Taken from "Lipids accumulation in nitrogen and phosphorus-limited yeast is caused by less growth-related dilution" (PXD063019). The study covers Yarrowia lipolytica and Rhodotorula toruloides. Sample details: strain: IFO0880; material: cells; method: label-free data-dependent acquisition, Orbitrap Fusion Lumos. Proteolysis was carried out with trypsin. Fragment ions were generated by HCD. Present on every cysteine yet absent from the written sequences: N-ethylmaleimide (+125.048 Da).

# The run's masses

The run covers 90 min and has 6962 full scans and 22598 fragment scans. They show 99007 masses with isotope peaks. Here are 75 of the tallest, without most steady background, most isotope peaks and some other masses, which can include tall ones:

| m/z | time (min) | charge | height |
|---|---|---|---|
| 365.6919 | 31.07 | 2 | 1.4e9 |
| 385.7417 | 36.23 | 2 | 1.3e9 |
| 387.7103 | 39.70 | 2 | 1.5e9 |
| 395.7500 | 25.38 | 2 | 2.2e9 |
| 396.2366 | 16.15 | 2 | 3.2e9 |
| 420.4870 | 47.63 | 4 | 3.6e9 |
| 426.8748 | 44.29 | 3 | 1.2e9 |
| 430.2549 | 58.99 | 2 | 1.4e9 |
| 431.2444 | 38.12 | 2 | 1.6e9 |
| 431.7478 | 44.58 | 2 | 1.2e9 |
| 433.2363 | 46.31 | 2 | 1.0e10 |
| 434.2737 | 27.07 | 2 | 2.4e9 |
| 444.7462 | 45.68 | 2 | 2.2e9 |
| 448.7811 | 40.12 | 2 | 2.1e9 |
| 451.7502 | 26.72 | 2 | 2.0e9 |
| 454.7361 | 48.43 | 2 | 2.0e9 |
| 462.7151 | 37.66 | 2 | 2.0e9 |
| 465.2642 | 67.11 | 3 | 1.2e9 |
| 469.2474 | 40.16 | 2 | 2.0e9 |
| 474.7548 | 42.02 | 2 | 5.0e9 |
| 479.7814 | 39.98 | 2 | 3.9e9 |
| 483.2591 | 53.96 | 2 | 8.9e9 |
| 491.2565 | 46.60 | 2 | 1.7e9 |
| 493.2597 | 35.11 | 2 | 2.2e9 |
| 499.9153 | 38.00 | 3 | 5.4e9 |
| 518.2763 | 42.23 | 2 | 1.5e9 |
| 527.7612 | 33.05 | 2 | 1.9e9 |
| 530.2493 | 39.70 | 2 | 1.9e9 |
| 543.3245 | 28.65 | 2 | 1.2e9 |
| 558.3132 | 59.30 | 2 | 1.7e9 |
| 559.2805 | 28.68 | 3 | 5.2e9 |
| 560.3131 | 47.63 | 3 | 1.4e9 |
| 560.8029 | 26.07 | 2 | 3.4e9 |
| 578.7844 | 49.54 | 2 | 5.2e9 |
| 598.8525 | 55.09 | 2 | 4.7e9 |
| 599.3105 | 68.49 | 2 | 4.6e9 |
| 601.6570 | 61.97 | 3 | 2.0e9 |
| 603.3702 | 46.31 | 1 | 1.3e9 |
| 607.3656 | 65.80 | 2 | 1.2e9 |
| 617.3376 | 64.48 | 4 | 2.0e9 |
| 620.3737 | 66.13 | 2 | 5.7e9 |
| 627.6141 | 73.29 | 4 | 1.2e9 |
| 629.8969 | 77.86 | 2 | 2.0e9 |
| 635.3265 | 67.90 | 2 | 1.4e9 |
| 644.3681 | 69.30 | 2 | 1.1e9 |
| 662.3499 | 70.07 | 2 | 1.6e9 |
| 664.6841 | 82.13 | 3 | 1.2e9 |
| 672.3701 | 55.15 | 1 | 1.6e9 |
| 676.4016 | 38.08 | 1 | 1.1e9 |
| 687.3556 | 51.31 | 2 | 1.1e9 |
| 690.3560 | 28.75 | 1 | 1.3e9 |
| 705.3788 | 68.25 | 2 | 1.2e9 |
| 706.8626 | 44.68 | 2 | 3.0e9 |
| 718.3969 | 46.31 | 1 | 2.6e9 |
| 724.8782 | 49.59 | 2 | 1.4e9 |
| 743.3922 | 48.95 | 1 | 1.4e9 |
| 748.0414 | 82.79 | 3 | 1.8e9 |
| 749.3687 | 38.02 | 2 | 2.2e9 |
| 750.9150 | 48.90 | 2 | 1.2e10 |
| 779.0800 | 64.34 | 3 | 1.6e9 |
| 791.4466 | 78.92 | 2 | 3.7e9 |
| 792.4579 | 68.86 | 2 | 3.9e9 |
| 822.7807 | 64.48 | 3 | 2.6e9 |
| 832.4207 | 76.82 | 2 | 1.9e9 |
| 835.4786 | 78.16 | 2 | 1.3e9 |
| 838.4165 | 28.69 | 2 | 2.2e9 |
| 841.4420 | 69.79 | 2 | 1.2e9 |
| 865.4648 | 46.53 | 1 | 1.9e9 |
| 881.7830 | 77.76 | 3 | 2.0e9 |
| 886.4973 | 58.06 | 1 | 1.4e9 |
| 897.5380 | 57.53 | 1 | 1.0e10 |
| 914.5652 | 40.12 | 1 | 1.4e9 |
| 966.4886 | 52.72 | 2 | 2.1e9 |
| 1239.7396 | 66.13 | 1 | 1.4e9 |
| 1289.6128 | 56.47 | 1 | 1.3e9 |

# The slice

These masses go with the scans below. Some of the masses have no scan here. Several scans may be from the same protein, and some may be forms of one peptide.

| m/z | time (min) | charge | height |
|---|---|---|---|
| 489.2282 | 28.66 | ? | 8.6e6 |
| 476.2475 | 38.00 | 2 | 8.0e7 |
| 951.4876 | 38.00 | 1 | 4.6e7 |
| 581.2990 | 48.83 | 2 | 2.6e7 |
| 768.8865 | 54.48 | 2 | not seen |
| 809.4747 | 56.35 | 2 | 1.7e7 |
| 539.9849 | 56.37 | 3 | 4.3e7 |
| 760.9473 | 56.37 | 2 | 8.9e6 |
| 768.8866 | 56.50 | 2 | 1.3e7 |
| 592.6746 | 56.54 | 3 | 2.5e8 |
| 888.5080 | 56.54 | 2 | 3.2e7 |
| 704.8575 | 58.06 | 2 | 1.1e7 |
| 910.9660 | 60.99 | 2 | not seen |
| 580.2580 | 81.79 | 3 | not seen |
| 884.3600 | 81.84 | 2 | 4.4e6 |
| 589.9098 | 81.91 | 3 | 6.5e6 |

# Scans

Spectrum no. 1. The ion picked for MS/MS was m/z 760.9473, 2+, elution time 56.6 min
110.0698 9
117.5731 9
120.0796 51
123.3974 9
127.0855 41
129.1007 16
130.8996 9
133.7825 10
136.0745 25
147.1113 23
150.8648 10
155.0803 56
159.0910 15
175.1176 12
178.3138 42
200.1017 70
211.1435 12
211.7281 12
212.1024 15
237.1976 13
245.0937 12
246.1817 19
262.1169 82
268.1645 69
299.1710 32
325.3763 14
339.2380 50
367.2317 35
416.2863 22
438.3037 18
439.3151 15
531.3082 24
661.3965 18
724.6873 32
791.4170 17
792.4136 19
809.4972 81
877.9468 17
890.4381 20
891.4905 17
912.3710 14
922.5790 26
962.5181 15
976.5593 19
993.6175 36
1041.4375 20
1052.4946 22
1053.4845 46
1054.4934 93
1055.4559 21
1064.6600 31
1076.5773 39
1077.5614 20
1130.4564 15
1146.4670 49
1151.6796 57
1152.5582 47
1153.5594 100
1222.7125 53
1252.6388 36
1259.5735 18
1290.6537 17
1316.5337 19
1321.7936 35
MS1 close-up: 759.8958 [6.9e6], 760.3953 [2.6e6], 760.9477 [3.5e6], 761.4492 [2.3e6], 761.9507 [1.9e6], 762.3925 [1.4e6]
Assignments:
129.1007	y1-H2O
147.1113	y1
200.1017	b2
299.1710	b3
661.3965	y13(2+)
792.4136	b9-NH3
809.4972	y7
922.5790	y8
993.6175	y9
1064.6600	y10
1151.6796	y11
1222.7125	y12
1321.7936	y13
Candidates:
  AQVASAALPRPAQLK - 0.50
  AQVASAAIPRPAQLK - 0.50

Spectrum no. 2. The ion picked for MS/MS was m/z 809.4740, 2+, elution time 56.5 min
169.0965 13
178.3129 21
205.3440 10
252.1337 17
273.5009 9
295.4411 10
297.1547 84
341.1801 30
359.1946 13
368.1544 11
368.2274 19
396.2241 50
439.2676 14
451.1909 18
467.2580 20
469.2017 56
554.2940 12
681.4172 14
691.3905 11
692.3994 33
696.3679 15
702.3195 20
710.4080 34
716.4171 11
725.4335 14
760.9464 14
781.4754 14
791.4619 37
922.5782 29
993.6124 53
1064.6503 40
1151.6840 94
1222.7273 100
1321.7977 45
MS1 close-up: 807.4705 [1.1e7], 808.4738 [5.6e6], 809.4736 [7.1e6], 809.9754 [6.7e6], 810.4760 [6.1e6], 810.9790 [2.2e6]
Assignments:
169.0965	b2
297.1547	b3
368.2274	a4
396.2241	b4
439.2676	a5
467.2580	b5
554.2940	b6
696.3679	b8
716.4171	y14-H2O(2+)
725.4335	y14(2+)
760.9464	y15(2+)
922.5782	y8
993.6124	y9
1064.6503	y10
1151.6840	y11
1222.7273	y12
1321.7977	y13
Candidates:
  PAQVASAALPRPAQLK - 0.50
  PAQVASAAIPRPAQLK - 0.50

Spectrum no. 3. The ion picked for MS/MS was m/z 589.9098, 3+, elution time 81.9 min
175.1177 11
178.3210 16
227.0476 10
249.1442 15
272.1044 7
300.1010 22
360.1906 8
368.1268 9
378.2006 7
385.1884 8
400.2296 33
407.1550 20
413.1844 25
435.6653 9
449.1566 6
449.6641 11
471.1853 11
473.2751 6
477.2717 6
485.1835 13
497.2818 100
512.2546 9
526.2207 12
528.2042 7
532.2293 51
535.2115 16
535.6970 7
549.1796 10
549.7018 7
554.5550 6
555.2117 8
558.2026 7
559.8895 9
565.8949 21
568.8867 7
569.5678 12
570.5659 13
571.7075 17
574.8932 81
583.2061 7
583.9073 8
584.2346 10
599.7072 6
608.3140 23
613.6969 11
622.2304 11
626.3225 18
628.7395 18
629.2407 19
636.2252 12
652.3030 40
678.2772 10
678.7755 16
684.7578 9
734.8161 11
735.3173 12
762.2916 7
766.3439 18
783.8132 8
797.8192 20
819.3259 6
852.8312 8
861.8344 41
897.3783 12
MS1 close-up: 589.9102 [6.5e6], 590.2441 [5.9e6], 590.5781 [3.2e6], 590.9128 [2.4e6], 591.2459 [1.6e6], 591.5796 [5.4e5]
Assignments:
175.1177	y1
249.1442	y5(2+)
272.1044	a2
300.1010	b2
385.1884	a3
400.2296	y4
413.1844	b3
497.2818	y5
512.2546	b4
555.2117	y10(2+)
583.9073	precursor-H2O(3+)
584.2346	precursor-NH3(3+)
628.7395	y11(2+)
629.2407	y11(2+) 13C
678.2772	y12(2+)
734.8161	y13(2+)
735.3173	y13(2+) 13C
Candidates:
  CALVFGQMNEPPGAR plus an iron(III) ion in place of three protons (+52.911 Da), site not determined - 0.90

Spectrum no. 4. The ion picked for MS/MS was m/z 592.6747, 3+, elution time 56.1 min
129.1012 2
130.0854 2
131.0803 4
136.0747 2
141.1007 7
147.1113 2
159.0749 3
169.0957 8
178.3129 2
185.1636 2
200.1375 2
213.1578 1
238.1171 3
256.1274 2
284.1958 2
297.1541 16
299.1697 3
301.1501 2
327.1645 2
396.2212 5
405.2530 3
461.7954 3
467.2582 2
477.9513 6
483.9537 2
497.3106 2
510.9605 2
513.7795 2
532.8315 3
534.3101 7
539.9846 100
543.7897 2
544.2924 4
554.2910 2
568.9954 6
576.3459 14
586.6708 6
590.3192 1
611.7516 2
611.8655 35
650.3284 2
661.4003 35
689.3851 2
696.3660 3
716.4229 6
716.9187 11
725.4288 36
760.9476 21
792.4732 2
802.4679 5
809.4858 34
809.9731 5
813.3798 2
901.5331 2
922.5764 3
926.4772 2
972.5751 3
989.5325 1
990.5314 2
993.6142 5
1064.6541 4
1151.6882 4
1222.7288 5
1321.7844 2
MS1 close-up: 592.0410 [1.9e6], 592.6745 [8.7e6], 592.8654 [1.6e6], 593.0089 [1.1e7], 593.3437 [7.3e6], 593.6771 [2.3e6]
Assignments:
129.1012	y1-H2O
130.0854	y1-NH3
131.0803	a2
141.1007	internal PA-CO
147.1113	y1
159.0749	b2
169.0957	internal PA
238.1171	b3-H2O
256.1274	b3
297.1541	internal PAQ
299.1697	a4
301.1501	internal ASAA
327.1645	b4
396.2212	internal PAQV
405.2530	y7(2+)
461.7954	y8(2+)
467.2582	internal PAQVA
497.3106	y9(2+)
532.8315	y10(2+)
539.9846	y16(3+)
554.2910	b6
568.9954	y17(3+)
576.3459	y11(2+)
586.6708	precursor-H2O(3+)
611.8655	y12(2+)
661.4003	y13(2+)
716.4229	y14-H2O(2+)
716.9187	y14-NH3(2+)
725.4288	y14(2+)
760.9476	y15(2+)
792.4732	y7-NH3
809.4858	y7
922.5764	y8
993.6142	y9
1064.6541	y10
1151.6882	y11
1222.7288	y12
1321.7844	y13
Candidates:
  ASPAQVASAALPRPAQLK - 0.50
  ASPAQVASAAIPRPAQLK - 0.50

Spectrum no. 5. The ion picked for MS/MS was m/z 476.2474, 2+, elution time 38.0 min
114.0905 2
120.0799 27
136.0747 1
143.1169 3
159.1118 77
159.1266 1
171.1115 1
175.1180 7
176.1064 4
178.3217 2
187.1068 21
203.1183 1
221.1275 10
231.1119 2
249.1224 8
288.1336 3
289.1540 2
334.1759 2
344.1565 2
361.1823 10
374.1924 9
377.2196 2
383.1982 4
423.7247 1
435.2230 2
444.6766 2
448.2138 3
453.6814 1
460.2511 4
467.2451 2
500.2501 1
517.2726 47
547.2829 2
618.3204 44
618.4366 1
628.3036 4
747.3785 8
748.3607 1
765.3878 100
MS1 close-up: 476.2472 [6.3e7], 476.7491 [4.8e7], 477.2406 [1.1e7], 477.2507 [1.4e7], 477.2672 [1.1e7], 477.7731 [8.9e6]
Assignments:
120.0799	Imm-F
159.1118	a2
175.1180	y1
187.1068	b2
221.1275	internal FT-CO
231.1119	internal FT-H2O
249.1224	internal FT
334.1759	b3
344.1565	y3-NH3
361.1823	y3
374.1924	y7-H2O(2+)
383.1982	y7(2+)
423.7247	y8-H2O(2+)
435.2230	b4
460.2511	y4
467.2451	precursor-H2O(2+)
500.2501	y5-NH3
517.2726	y5
618.3204	y6
747.3785	y7-H2O
748.3607	y7-NH3
765.3878	y7
Candidates:
  SVFTGVGER - 0.99

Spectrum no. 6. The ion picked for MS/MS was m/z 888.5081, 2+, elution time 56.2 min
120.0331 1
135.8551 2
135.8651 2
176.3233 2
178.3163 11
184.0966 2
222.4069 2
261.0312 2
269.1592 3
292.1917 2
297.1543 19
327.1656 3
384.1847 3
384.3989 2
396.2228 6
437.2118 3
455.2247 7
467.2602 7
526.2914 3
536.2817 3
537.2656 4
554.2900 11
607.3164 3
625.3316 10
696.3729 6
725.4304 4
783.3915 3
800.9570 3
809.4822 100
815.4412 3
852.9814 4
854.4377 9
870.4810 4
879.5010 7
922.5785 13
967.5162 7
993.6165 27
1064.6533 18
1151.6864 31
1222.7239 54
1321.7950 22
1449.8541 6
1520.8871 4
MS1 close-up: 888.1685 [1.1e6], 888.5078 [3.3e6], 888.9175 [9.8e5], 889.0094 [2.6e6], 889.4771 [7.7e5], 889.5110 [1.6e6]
Assignments:
297.1543	internal PAQ
327.1656	b4
384.1847	internal SPAQ
396.2228	internal PAQV
437.2118	b5-H2O
455.2247	b5
467.2602	internal PAQVA
536.2817	b6-H2O
537.2656	b6-NH3
554.2900	b6
607.3164	b7-H2O
625.3316	b7
725.4304	y14(2+)
783.3915	b9
800.9570	y16-NH3(2+)
809.4822	y16(2+)
852.9814	y17(2+)
854.4377	b10
879.5010	precursor-H2O(2+)
922.5785	y8
967.5162	b11
993.6165	y9
1064.6533	y10
1151.6864	y11
1222.7239	y12
1321.7950	y13
1449.8541	y14
1520.8871	y15
Candidates:
  ASPAQVASAALPRPAQLK - 0.50
  ASPAQVASAAIPRPAQLK - 0.50

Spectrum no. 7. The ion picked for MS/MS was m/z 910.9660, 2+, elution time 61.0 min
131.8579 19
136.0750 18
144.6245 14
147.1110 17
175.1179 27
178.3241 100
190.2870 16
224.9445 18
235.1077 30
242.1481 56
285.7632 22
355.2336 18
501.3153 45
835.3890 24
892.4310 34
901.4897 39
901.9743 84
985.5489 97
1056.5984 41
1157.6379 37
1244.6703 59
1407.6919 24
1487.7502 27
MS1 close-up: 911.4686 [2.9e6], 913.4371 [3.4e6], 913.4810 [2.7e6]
Assignments:
136.0750	Imm-Y
147.1110	y1
235.1077	b2
901.9743	precursor-H2O(2+)
985.5489	y9
1056.5984	y10
1157.6379	y11
1244.6703	y12
1487.7502	y14
Candidates:
  AYVDQSTAPEVLETGIK - 0.90

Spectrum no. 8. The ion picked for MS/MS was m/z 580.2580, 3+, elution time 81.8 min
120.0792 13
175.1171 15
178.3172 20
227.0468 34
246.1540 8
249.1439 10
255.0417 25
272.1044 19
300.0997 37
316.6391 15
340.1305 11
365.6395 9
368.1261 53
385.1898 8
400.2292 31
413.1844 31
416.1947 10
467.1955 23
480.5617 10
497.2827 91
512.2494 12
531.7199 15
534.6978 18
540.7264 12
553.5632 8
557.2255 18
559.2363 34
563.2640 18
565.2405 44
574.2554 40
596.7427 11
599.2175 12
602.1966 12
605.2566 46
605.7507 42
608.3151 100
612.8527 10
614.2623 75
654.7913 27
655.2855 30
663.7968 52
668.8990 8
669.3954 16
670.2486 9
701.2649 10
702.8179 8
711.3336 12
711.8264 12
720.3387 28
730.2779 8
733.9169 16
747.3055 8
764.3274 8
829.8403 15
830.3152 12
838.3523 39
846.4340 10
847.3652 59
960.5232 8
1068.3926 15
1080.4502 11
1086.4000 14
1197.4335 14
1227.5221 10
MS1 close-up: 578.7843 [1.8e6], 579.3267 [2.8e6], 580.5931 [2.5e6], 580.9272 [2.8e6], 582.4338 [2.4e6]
Relative to scan 3, this peptide measures about 28.96 Da lighter. Shared peaks include scan 3's b2, b3, b4, y1, y4, y5 and y5(2+). Shifted by that mass, divided by the ion's charge: that scan's y10(2+) to 540.7264, y11(2+) to 614.2623, y12(2+) to 663.7968, y13(2+) to 720.3387.
Assignments:
120.0792	Imm-F
175.1171	y1
246.1540	y2
249.1439	y5(2+)
272.1044	a2
300.0997	b2
316.6391	y6-H2O(2+)
385.1898	a3
400.2292	y4
413.1844	b3
480.5617	y13(3+)
497.2827	y5
512.2494	b4
531.7199	y10-H2O(2+)
540.7264	y10(2+)
574.2554	precursor-H2O(3+)
605.2566	y11-H2O(2+)
605.7507	y11-NH3(2+)
614.2623	y11(2+)
654.7913	y12-H2O(2+)
655.2855	y12-NH3(2+)
663.7968	y12(2+)
711.3336	y13-H2O(2+)
711.8264	y13-NH3(2+)
720.3387	y13(2+)
747.3055	y7-NH3
764.3274	y7
1080.4502	y10
1227.5221	y11
Candidates:
  CALVFGQMNEPPGAR + an aluminium ion in place of three protons (+23.958 Da) (site open) - 0.90

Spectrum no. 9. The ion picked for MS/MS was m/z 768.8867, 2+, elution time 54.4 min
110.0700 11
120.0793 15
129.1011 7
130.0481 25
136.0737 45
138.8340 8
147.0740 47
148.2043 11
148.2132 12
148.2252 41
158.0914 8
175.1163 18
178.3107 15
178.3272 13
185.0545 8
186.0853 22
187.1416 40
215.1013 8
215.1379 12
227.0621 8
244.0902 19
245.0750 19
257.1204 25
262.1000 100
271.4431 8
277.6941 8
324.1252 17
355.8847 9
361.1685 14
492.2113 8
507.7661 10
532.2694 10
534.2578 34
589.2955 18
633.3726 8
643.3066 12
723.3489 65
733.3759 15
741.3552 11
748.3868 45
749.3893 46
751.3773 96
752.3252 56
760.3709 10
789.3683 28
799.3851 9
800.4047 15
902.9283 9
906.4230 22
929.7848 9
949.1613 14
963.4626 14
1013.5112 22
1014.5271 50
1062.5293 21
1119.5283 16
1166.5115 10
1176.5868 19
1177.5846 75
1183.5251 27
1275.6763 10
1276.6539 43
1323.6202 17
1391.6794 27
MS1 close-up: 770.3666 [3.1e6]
Assignments:
110.0700	Imm-H
130.0481	y1-NH3
136.0737	Imm-Y
147.0740	y1
187.1416	a2
215.1379	b2
244.0902	y2-H2O
245.0750	y2-NH3
262.1000	y2
324.1252	internal HAD
361.1685	y3
534.2578	internal PIHAD
633.3726	b6
748.3868	b7
760.3709	precursor-NH3(2+)
789.3683	y7
1013.5112	b10
1176.5868	b11
1275.6763	b12
Candidates:
  TLPIHADPPAYVDQ - 0.85

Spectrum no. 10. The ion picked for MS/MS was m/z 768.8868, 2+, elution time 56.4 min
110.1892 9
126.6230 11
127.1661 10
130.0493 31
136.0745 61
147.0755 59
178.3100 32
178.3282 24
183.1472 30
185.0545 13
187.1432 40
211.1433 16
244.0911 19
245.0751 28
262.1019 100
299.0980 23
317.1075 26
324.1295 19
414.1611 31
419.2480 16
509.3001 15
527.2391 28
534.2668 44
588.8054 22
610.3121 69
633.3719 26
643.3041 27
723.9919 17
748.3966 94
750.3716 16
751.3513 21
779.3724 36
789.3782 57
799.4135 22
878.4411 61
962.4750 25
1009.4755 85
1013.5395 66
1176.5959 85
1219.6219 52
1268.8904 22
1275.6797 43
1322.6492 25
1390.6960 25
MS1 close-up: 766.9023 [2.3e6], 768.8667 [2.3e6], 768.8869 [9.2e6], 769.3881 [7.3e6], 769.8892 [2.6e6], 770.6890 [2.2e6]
The same precursor as scan 9, but 2 min later. Shared peaks include scan 9's b6, b7, b11, b12, y1, y2 and y7.
Assignments:
130.0493	y1-NH3
136.0745	Imm-Y
147.0755	y1
183.1472	internal LP-CO
187.1432	a2
211.1433	internal LP
244.0911	y2-H2O
245.0751	y2-NH3
262.1019	y2
324.1295	internal HAD
534.2668	internal PIHAD
588.8054	b11(2+)
633.3719	b6
643.3041	internal PPAYVD
748.3966	b7
789.3782	y7
1013.5395	b10
1176.5959	b11
1275.6797	b12
1322.6492	y12
1390.6960	b13
Candidates:
  TLPIHADPPAYVDQ - 0.99

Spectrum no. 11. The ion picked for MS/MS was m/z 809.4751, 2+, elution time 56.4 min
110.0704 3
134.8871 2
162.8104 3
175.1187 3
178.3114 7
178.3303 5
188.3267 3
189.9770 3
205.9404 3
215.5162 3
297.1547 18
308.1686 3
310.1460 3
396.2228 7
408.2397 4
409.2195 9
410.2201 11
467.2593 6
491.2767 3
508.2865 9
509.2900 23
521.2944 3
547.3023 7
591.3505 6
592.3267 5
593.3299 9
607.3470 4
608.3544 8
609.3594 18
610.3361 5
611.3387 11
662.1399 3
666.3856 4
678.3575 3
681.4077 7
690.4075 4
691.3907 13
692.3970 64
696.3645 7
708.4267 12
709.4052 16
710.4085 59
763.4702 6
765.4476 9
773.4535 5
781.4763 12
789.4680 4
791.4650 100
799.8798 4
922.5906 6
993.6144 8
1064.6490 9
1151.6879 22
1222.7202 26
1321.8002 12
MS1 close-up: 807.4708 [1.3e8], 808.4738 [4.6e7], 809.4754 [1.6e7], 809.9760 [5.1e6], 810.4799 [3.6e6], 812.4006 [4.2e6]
Assignments:
297.1547	b3
396.2228	b4
467.2593	b5
678.3575	b8-H2O
696.3645	b8
922.5906	y8
993.6144	y9
1064.6490	y10
1151.6879	y11
1222.7202	y12
1321.8002	y13
Candidates:
  PAQVASAALPRPAQLK - 0.45
  PAQVASAAIPRPAQLK - 0.45

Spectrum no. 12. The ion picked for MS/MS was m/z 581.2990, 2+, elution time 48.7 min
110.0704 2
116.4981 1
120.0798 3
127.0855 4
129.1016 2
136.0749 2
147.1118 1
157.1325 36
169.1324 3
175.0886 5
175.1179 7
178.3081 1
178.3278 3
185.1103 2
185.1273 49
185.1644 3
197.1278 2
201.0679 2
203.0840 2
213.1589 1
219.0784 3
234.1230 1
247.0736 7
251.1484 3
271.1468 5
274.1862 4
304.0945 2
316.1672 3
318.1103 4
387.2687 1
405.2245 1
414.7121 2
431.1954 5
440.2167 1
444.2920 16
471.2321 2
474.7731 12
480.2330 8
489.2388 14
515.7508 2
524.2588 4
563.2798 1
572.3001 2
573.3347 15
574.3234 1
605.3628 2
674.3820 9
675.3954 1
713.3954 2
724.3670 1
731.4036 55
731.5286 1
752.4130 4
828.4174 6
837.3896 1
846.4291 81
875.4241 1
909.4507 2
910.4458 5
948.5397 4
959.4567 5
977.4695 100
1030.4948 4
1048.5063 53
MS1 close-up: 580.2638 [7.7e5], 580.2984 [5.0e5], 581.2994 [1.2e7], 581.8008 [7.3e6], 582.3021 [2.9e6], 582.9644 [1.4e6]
Assignments:
157.1325	a2
175.0886	internal AM-CO
175.1179	y1
185.1273	b2
185.1644	internal LV-CO
203.0840	internal AM
213.1589	internal LV
219.0784	internal MD-CO
247.0736	internal MD
274.1862	y2
304.0945	internal MDG
316.1672	b3
318.1103	internal AMD
387.2687	y3
414.7121	y8-H2O(2+)
431.1954	b4
444.2920	y4
480.2330	y9-H2O(2+)
489.2388	y9(2+)
515.7508	y10-H2O(2+)
573.3347	y5
674.3820	y6
713.3954	y7-H2O
731.4036	y7
828.4174	y8-H2O
846.4291	y8
959.4567	y9-H2O
977.4695	y9
1030.4948	y10-H2O
1048.5063	y10
Candidates:
  IAMDGTEGLVR - 0.99

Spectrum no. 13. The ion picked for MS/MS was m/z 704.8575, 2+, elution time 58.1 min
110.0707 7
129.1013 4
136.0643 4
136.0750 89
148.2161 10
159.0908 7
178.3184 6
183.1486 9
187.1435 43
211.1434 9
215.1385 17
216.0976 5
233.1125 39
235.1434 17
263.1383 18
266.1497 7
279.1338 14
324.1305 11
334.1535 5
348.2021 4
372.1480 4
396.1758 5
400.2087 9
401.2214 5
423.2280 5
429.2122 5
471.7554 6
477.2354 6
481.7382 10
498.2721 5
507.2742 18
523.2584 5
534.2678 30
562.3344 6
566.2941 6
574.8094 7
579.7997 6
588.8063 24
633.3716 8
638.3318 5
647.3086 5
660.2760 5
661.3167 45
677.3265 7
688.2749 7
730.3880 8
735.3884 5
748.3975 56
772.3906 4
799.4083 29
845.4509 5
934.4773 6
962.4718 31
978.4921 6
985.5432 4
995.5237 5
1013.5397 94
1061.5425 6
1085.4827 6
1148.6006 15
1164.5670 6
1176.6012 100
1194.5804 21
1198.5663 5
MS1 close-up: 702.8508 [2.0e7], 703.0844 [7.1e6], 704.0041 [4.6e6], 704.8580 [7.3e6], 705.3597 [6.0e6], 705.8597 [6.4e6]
Compared with scan 9, this peptide measures about 128.06 Da lighter. Shared peaks include scan 9's b2, b6, b7 and b11. Shifted by that mass: scan 9's y3 to 233.1125 (y2 here), y7 to 661.3167 (y6 here).
Assignments:
110.0707	Imm-H
136.0750	Imm-Y
183.1486	internal LP-CO
187.1435	a2
211.1434	internal LP
215.1385	b2
233.1125	y2
235.1434	internal YV-CO
263.1383	internal YV
266.1497	internal PPA
324.1305	internal HAD
348.2021	internal PIH
396.1758	y3
423.2280	b8(2+)
429.2122	internal PPAY
471.7554	b9(2+)
498.2721	b10-H2O(2+)
507.2742	b10(2+)
534.2678	internal PIHAD
562.3344	b5
579.7997	b11-H2O(2+)
588.8063	b11(2+)
633.3716	b6
661.3167	y6
730.3880	b7-H2O
748.3975	b7
845.4509	b8
985.5432	a10
995.5237	b10-H2O
1013.5397	b10
1148.6006	a11
1176.6012	b11
1194.5804	y11
Candidates:
  TLPIHADPPAYVD - 0.99

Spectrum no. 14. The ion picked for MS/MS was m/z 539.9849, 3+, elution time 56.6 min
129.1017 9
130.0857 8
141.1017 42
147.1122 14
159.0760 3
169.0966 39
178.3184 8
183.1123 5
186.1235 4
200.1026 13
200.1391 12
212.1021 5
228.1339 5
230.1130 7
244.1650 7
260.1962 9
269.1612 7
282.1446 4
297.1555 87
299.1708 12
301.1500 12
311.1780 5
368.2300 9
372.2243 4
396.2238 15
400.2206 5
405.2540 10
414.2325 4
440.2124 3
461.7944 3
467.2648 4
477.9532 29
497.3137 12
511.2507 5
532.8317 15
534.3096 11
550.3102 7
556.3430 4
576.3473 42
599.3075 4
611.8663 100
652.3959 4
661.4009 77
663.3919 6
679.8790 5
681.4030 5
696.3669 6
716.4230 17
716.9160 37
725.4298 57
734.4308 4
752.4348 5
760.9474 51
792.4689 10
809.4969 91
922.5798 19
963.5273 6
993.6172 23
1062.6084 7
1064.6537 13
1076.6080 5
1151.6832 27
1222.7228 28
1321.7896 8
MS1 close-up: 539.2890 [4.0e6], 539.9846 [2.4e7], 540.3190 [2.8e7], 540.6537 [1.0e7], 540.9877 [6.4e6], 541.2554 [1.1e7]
Assignments:
129.1017	y1-H2O
130.0857	y1-NH3
141.1017	a2
147.1122	y1
159.0760	internal AS
169.0966	b2
200.1026	internal AQ
200.1391	internal QV-CO
212.1021	internal ASA-H2O
228.1339	internal QV
230.1130	internal ASA
260.1962	y2
269.1612	a3
297.1555	b3
299.1708	internal AQV
301.1500	internal ASAA
368.2300	a4
396.2238	b4
405.2540	y7(2+)
461.7944	y8(2+)
467.2648	b5
497.3137	y9(2+)
532.8317	y10(2+)
534.3096	precursor-NH3(3+)
550.3102	internal PRPAQ
556.3430	y5
576.3473	y11(2+)
611.8663	y12(2+)
652.3959	y13-H2O(2+)
661.4009	y13(2+)
663.3919	internal PRPAQL
679.8790	b14(2+)
696.3669	b8
716.4230	y14-H2O(2+)
716.9160	y14-NH3(2+)
725.4298	y14(2+)
752.4348	y15-NH3(2+)
760.9474	y15(2+)
792.4689	y7-NH3
809.4969	y7
922.5798	y8
993.6172	y9
1062.6084	b11
1064.6537	y10
1151.6832	y11
1222.7228	y12
1321.7896	y13
Candidates:
  PAQVASAALPRPAQLK - 0.50
  PAQVASAAIPRPAQLK - 0.50

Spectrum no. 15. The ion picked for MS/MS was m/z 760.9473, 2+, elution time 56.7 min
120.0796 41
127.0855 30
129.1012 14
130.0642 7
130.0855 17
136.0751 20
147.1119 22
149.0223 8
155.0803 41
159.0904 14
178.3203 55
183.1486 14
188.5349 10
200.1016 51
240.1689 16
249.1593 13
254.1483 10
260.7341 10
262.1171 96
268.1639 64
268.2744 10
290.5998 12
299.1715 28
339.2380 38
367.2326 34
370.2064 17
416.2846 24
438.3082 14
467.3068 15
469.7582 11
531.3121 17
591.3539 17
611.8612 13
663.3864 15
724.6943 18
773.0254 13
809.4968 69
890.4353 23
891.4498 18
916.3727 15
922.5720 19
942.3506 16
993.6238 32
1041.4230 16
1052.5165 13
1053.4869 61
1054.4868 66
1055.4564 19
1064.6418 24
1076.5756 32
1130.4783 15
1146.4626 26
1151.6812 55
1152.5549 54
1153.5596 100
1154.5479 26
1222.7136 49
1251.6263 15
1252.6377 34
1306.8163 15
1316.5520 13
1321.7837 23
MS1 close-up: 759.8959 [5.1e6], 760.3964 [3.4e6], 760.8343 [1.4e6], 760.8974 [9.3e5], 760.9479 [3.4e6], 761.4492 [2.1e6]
Assignments:
129.1012	y1-H2O
130.0855	y1-NH3
147.1119	y1
200.1016	b2
299.1715	b3
370.2064	b4
611.8612	y12(2+)
663.3864	internal PRPAQL
809.4968	y7
922.5720	y8
993.6238	y9
1064.6418	y10
1151.6812	y11
1222.7136	y12
1321.7837	y13
Candidates:
  AQVASAALPRPAQLK - 0.50
  AQVASAAIPRPAQLK - 0.50

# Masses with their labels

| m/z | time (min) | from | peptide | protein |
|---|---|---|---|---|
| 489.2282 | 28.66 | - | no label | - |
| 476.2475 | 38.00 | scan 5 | SVFTGVGER | ATP synthase subunit beta (A0A061BL56) |
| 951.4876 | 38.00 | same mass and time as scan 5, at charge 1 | SVFTGVGER | ATP synthase subunit beta (A0A061BL56) |
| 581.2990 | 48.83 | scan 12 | IAMDGTEGLVR | ATP synthase subunit beta (A0A061BL56) |
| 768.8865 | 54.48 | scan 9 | TLPIHADPPAYVDQ | ATP synthase subunit beta (A0A061BL56) |
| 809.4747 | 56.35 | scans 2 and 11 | PAQVASAALPRPAQLK (I or L uncertain) | ATP synthase subunit beta (A0A061BL56) |
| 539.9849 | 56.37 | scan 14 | PAQVASAALPRPAQLK (I or L uncertain) | ATP synthase subunit beta (A0A061BL56) |
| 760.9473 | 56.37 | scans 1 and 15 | AQVASAALPRPAQLK (I or L uncertain) | ATP synthase subunit beta (A0A061BL56) |
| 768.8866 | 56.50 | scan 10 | TLPIHADPPAYVDQ | ATP synthase subunit beta (A0A061BL56) |
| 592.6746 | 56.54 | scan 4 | ASPAQVASAALPRPAQLK (I or L uncertain) | ATP synthase subunit beta (A0A061BL56) |
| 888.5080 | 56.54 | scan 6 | ASPAQVASAALPRPAQLK (I or L uncertain) | ATP synthase subunit beta (A0A061BL56) |
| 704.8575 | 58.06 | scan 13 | TLPIHADPPAYVD | ATP synthase subunit beta (A0A061BL56) |
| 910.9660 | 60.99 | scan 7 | AYVDQSTAPEVLETGIK | ATP synthase subunit beta (A0A061BL56) |
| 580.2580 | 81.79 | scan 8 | CALVFGQMNEPPGAR plus an aluminium ion in place of three protons (+23.958 Da), site not determined | ATP synthase subunit beta (A0A061BL56) |
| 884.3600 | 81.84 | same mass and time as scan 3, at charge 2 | CALVFGQMNEPPGAR and an iron(III) ion in place of three protons (+52.911 Da), position not fixed by the fragments | ATP synthase subunit beta (A0A061BL56) |
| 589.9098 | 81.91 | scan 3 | CALVFGQMNEPPGAR, carrying an iron(III) ion in place of three protons (+52.911 Da) at an undetermined site | ATP synthase subunit beta (A0A061BL56) |

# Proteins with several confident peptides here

- Scans 1, 2, 3, 4, 5, 6, 7, 8, 9, 10, 11, 12, 13, 14 and 15: 9 peptides of ATP synthase subunit beta (RHTO0S_15e02234g, A0A061BL56). These scans cover residues 35-52, 119-129, 171-196, 239-247 and 273-287 of its 539 residues.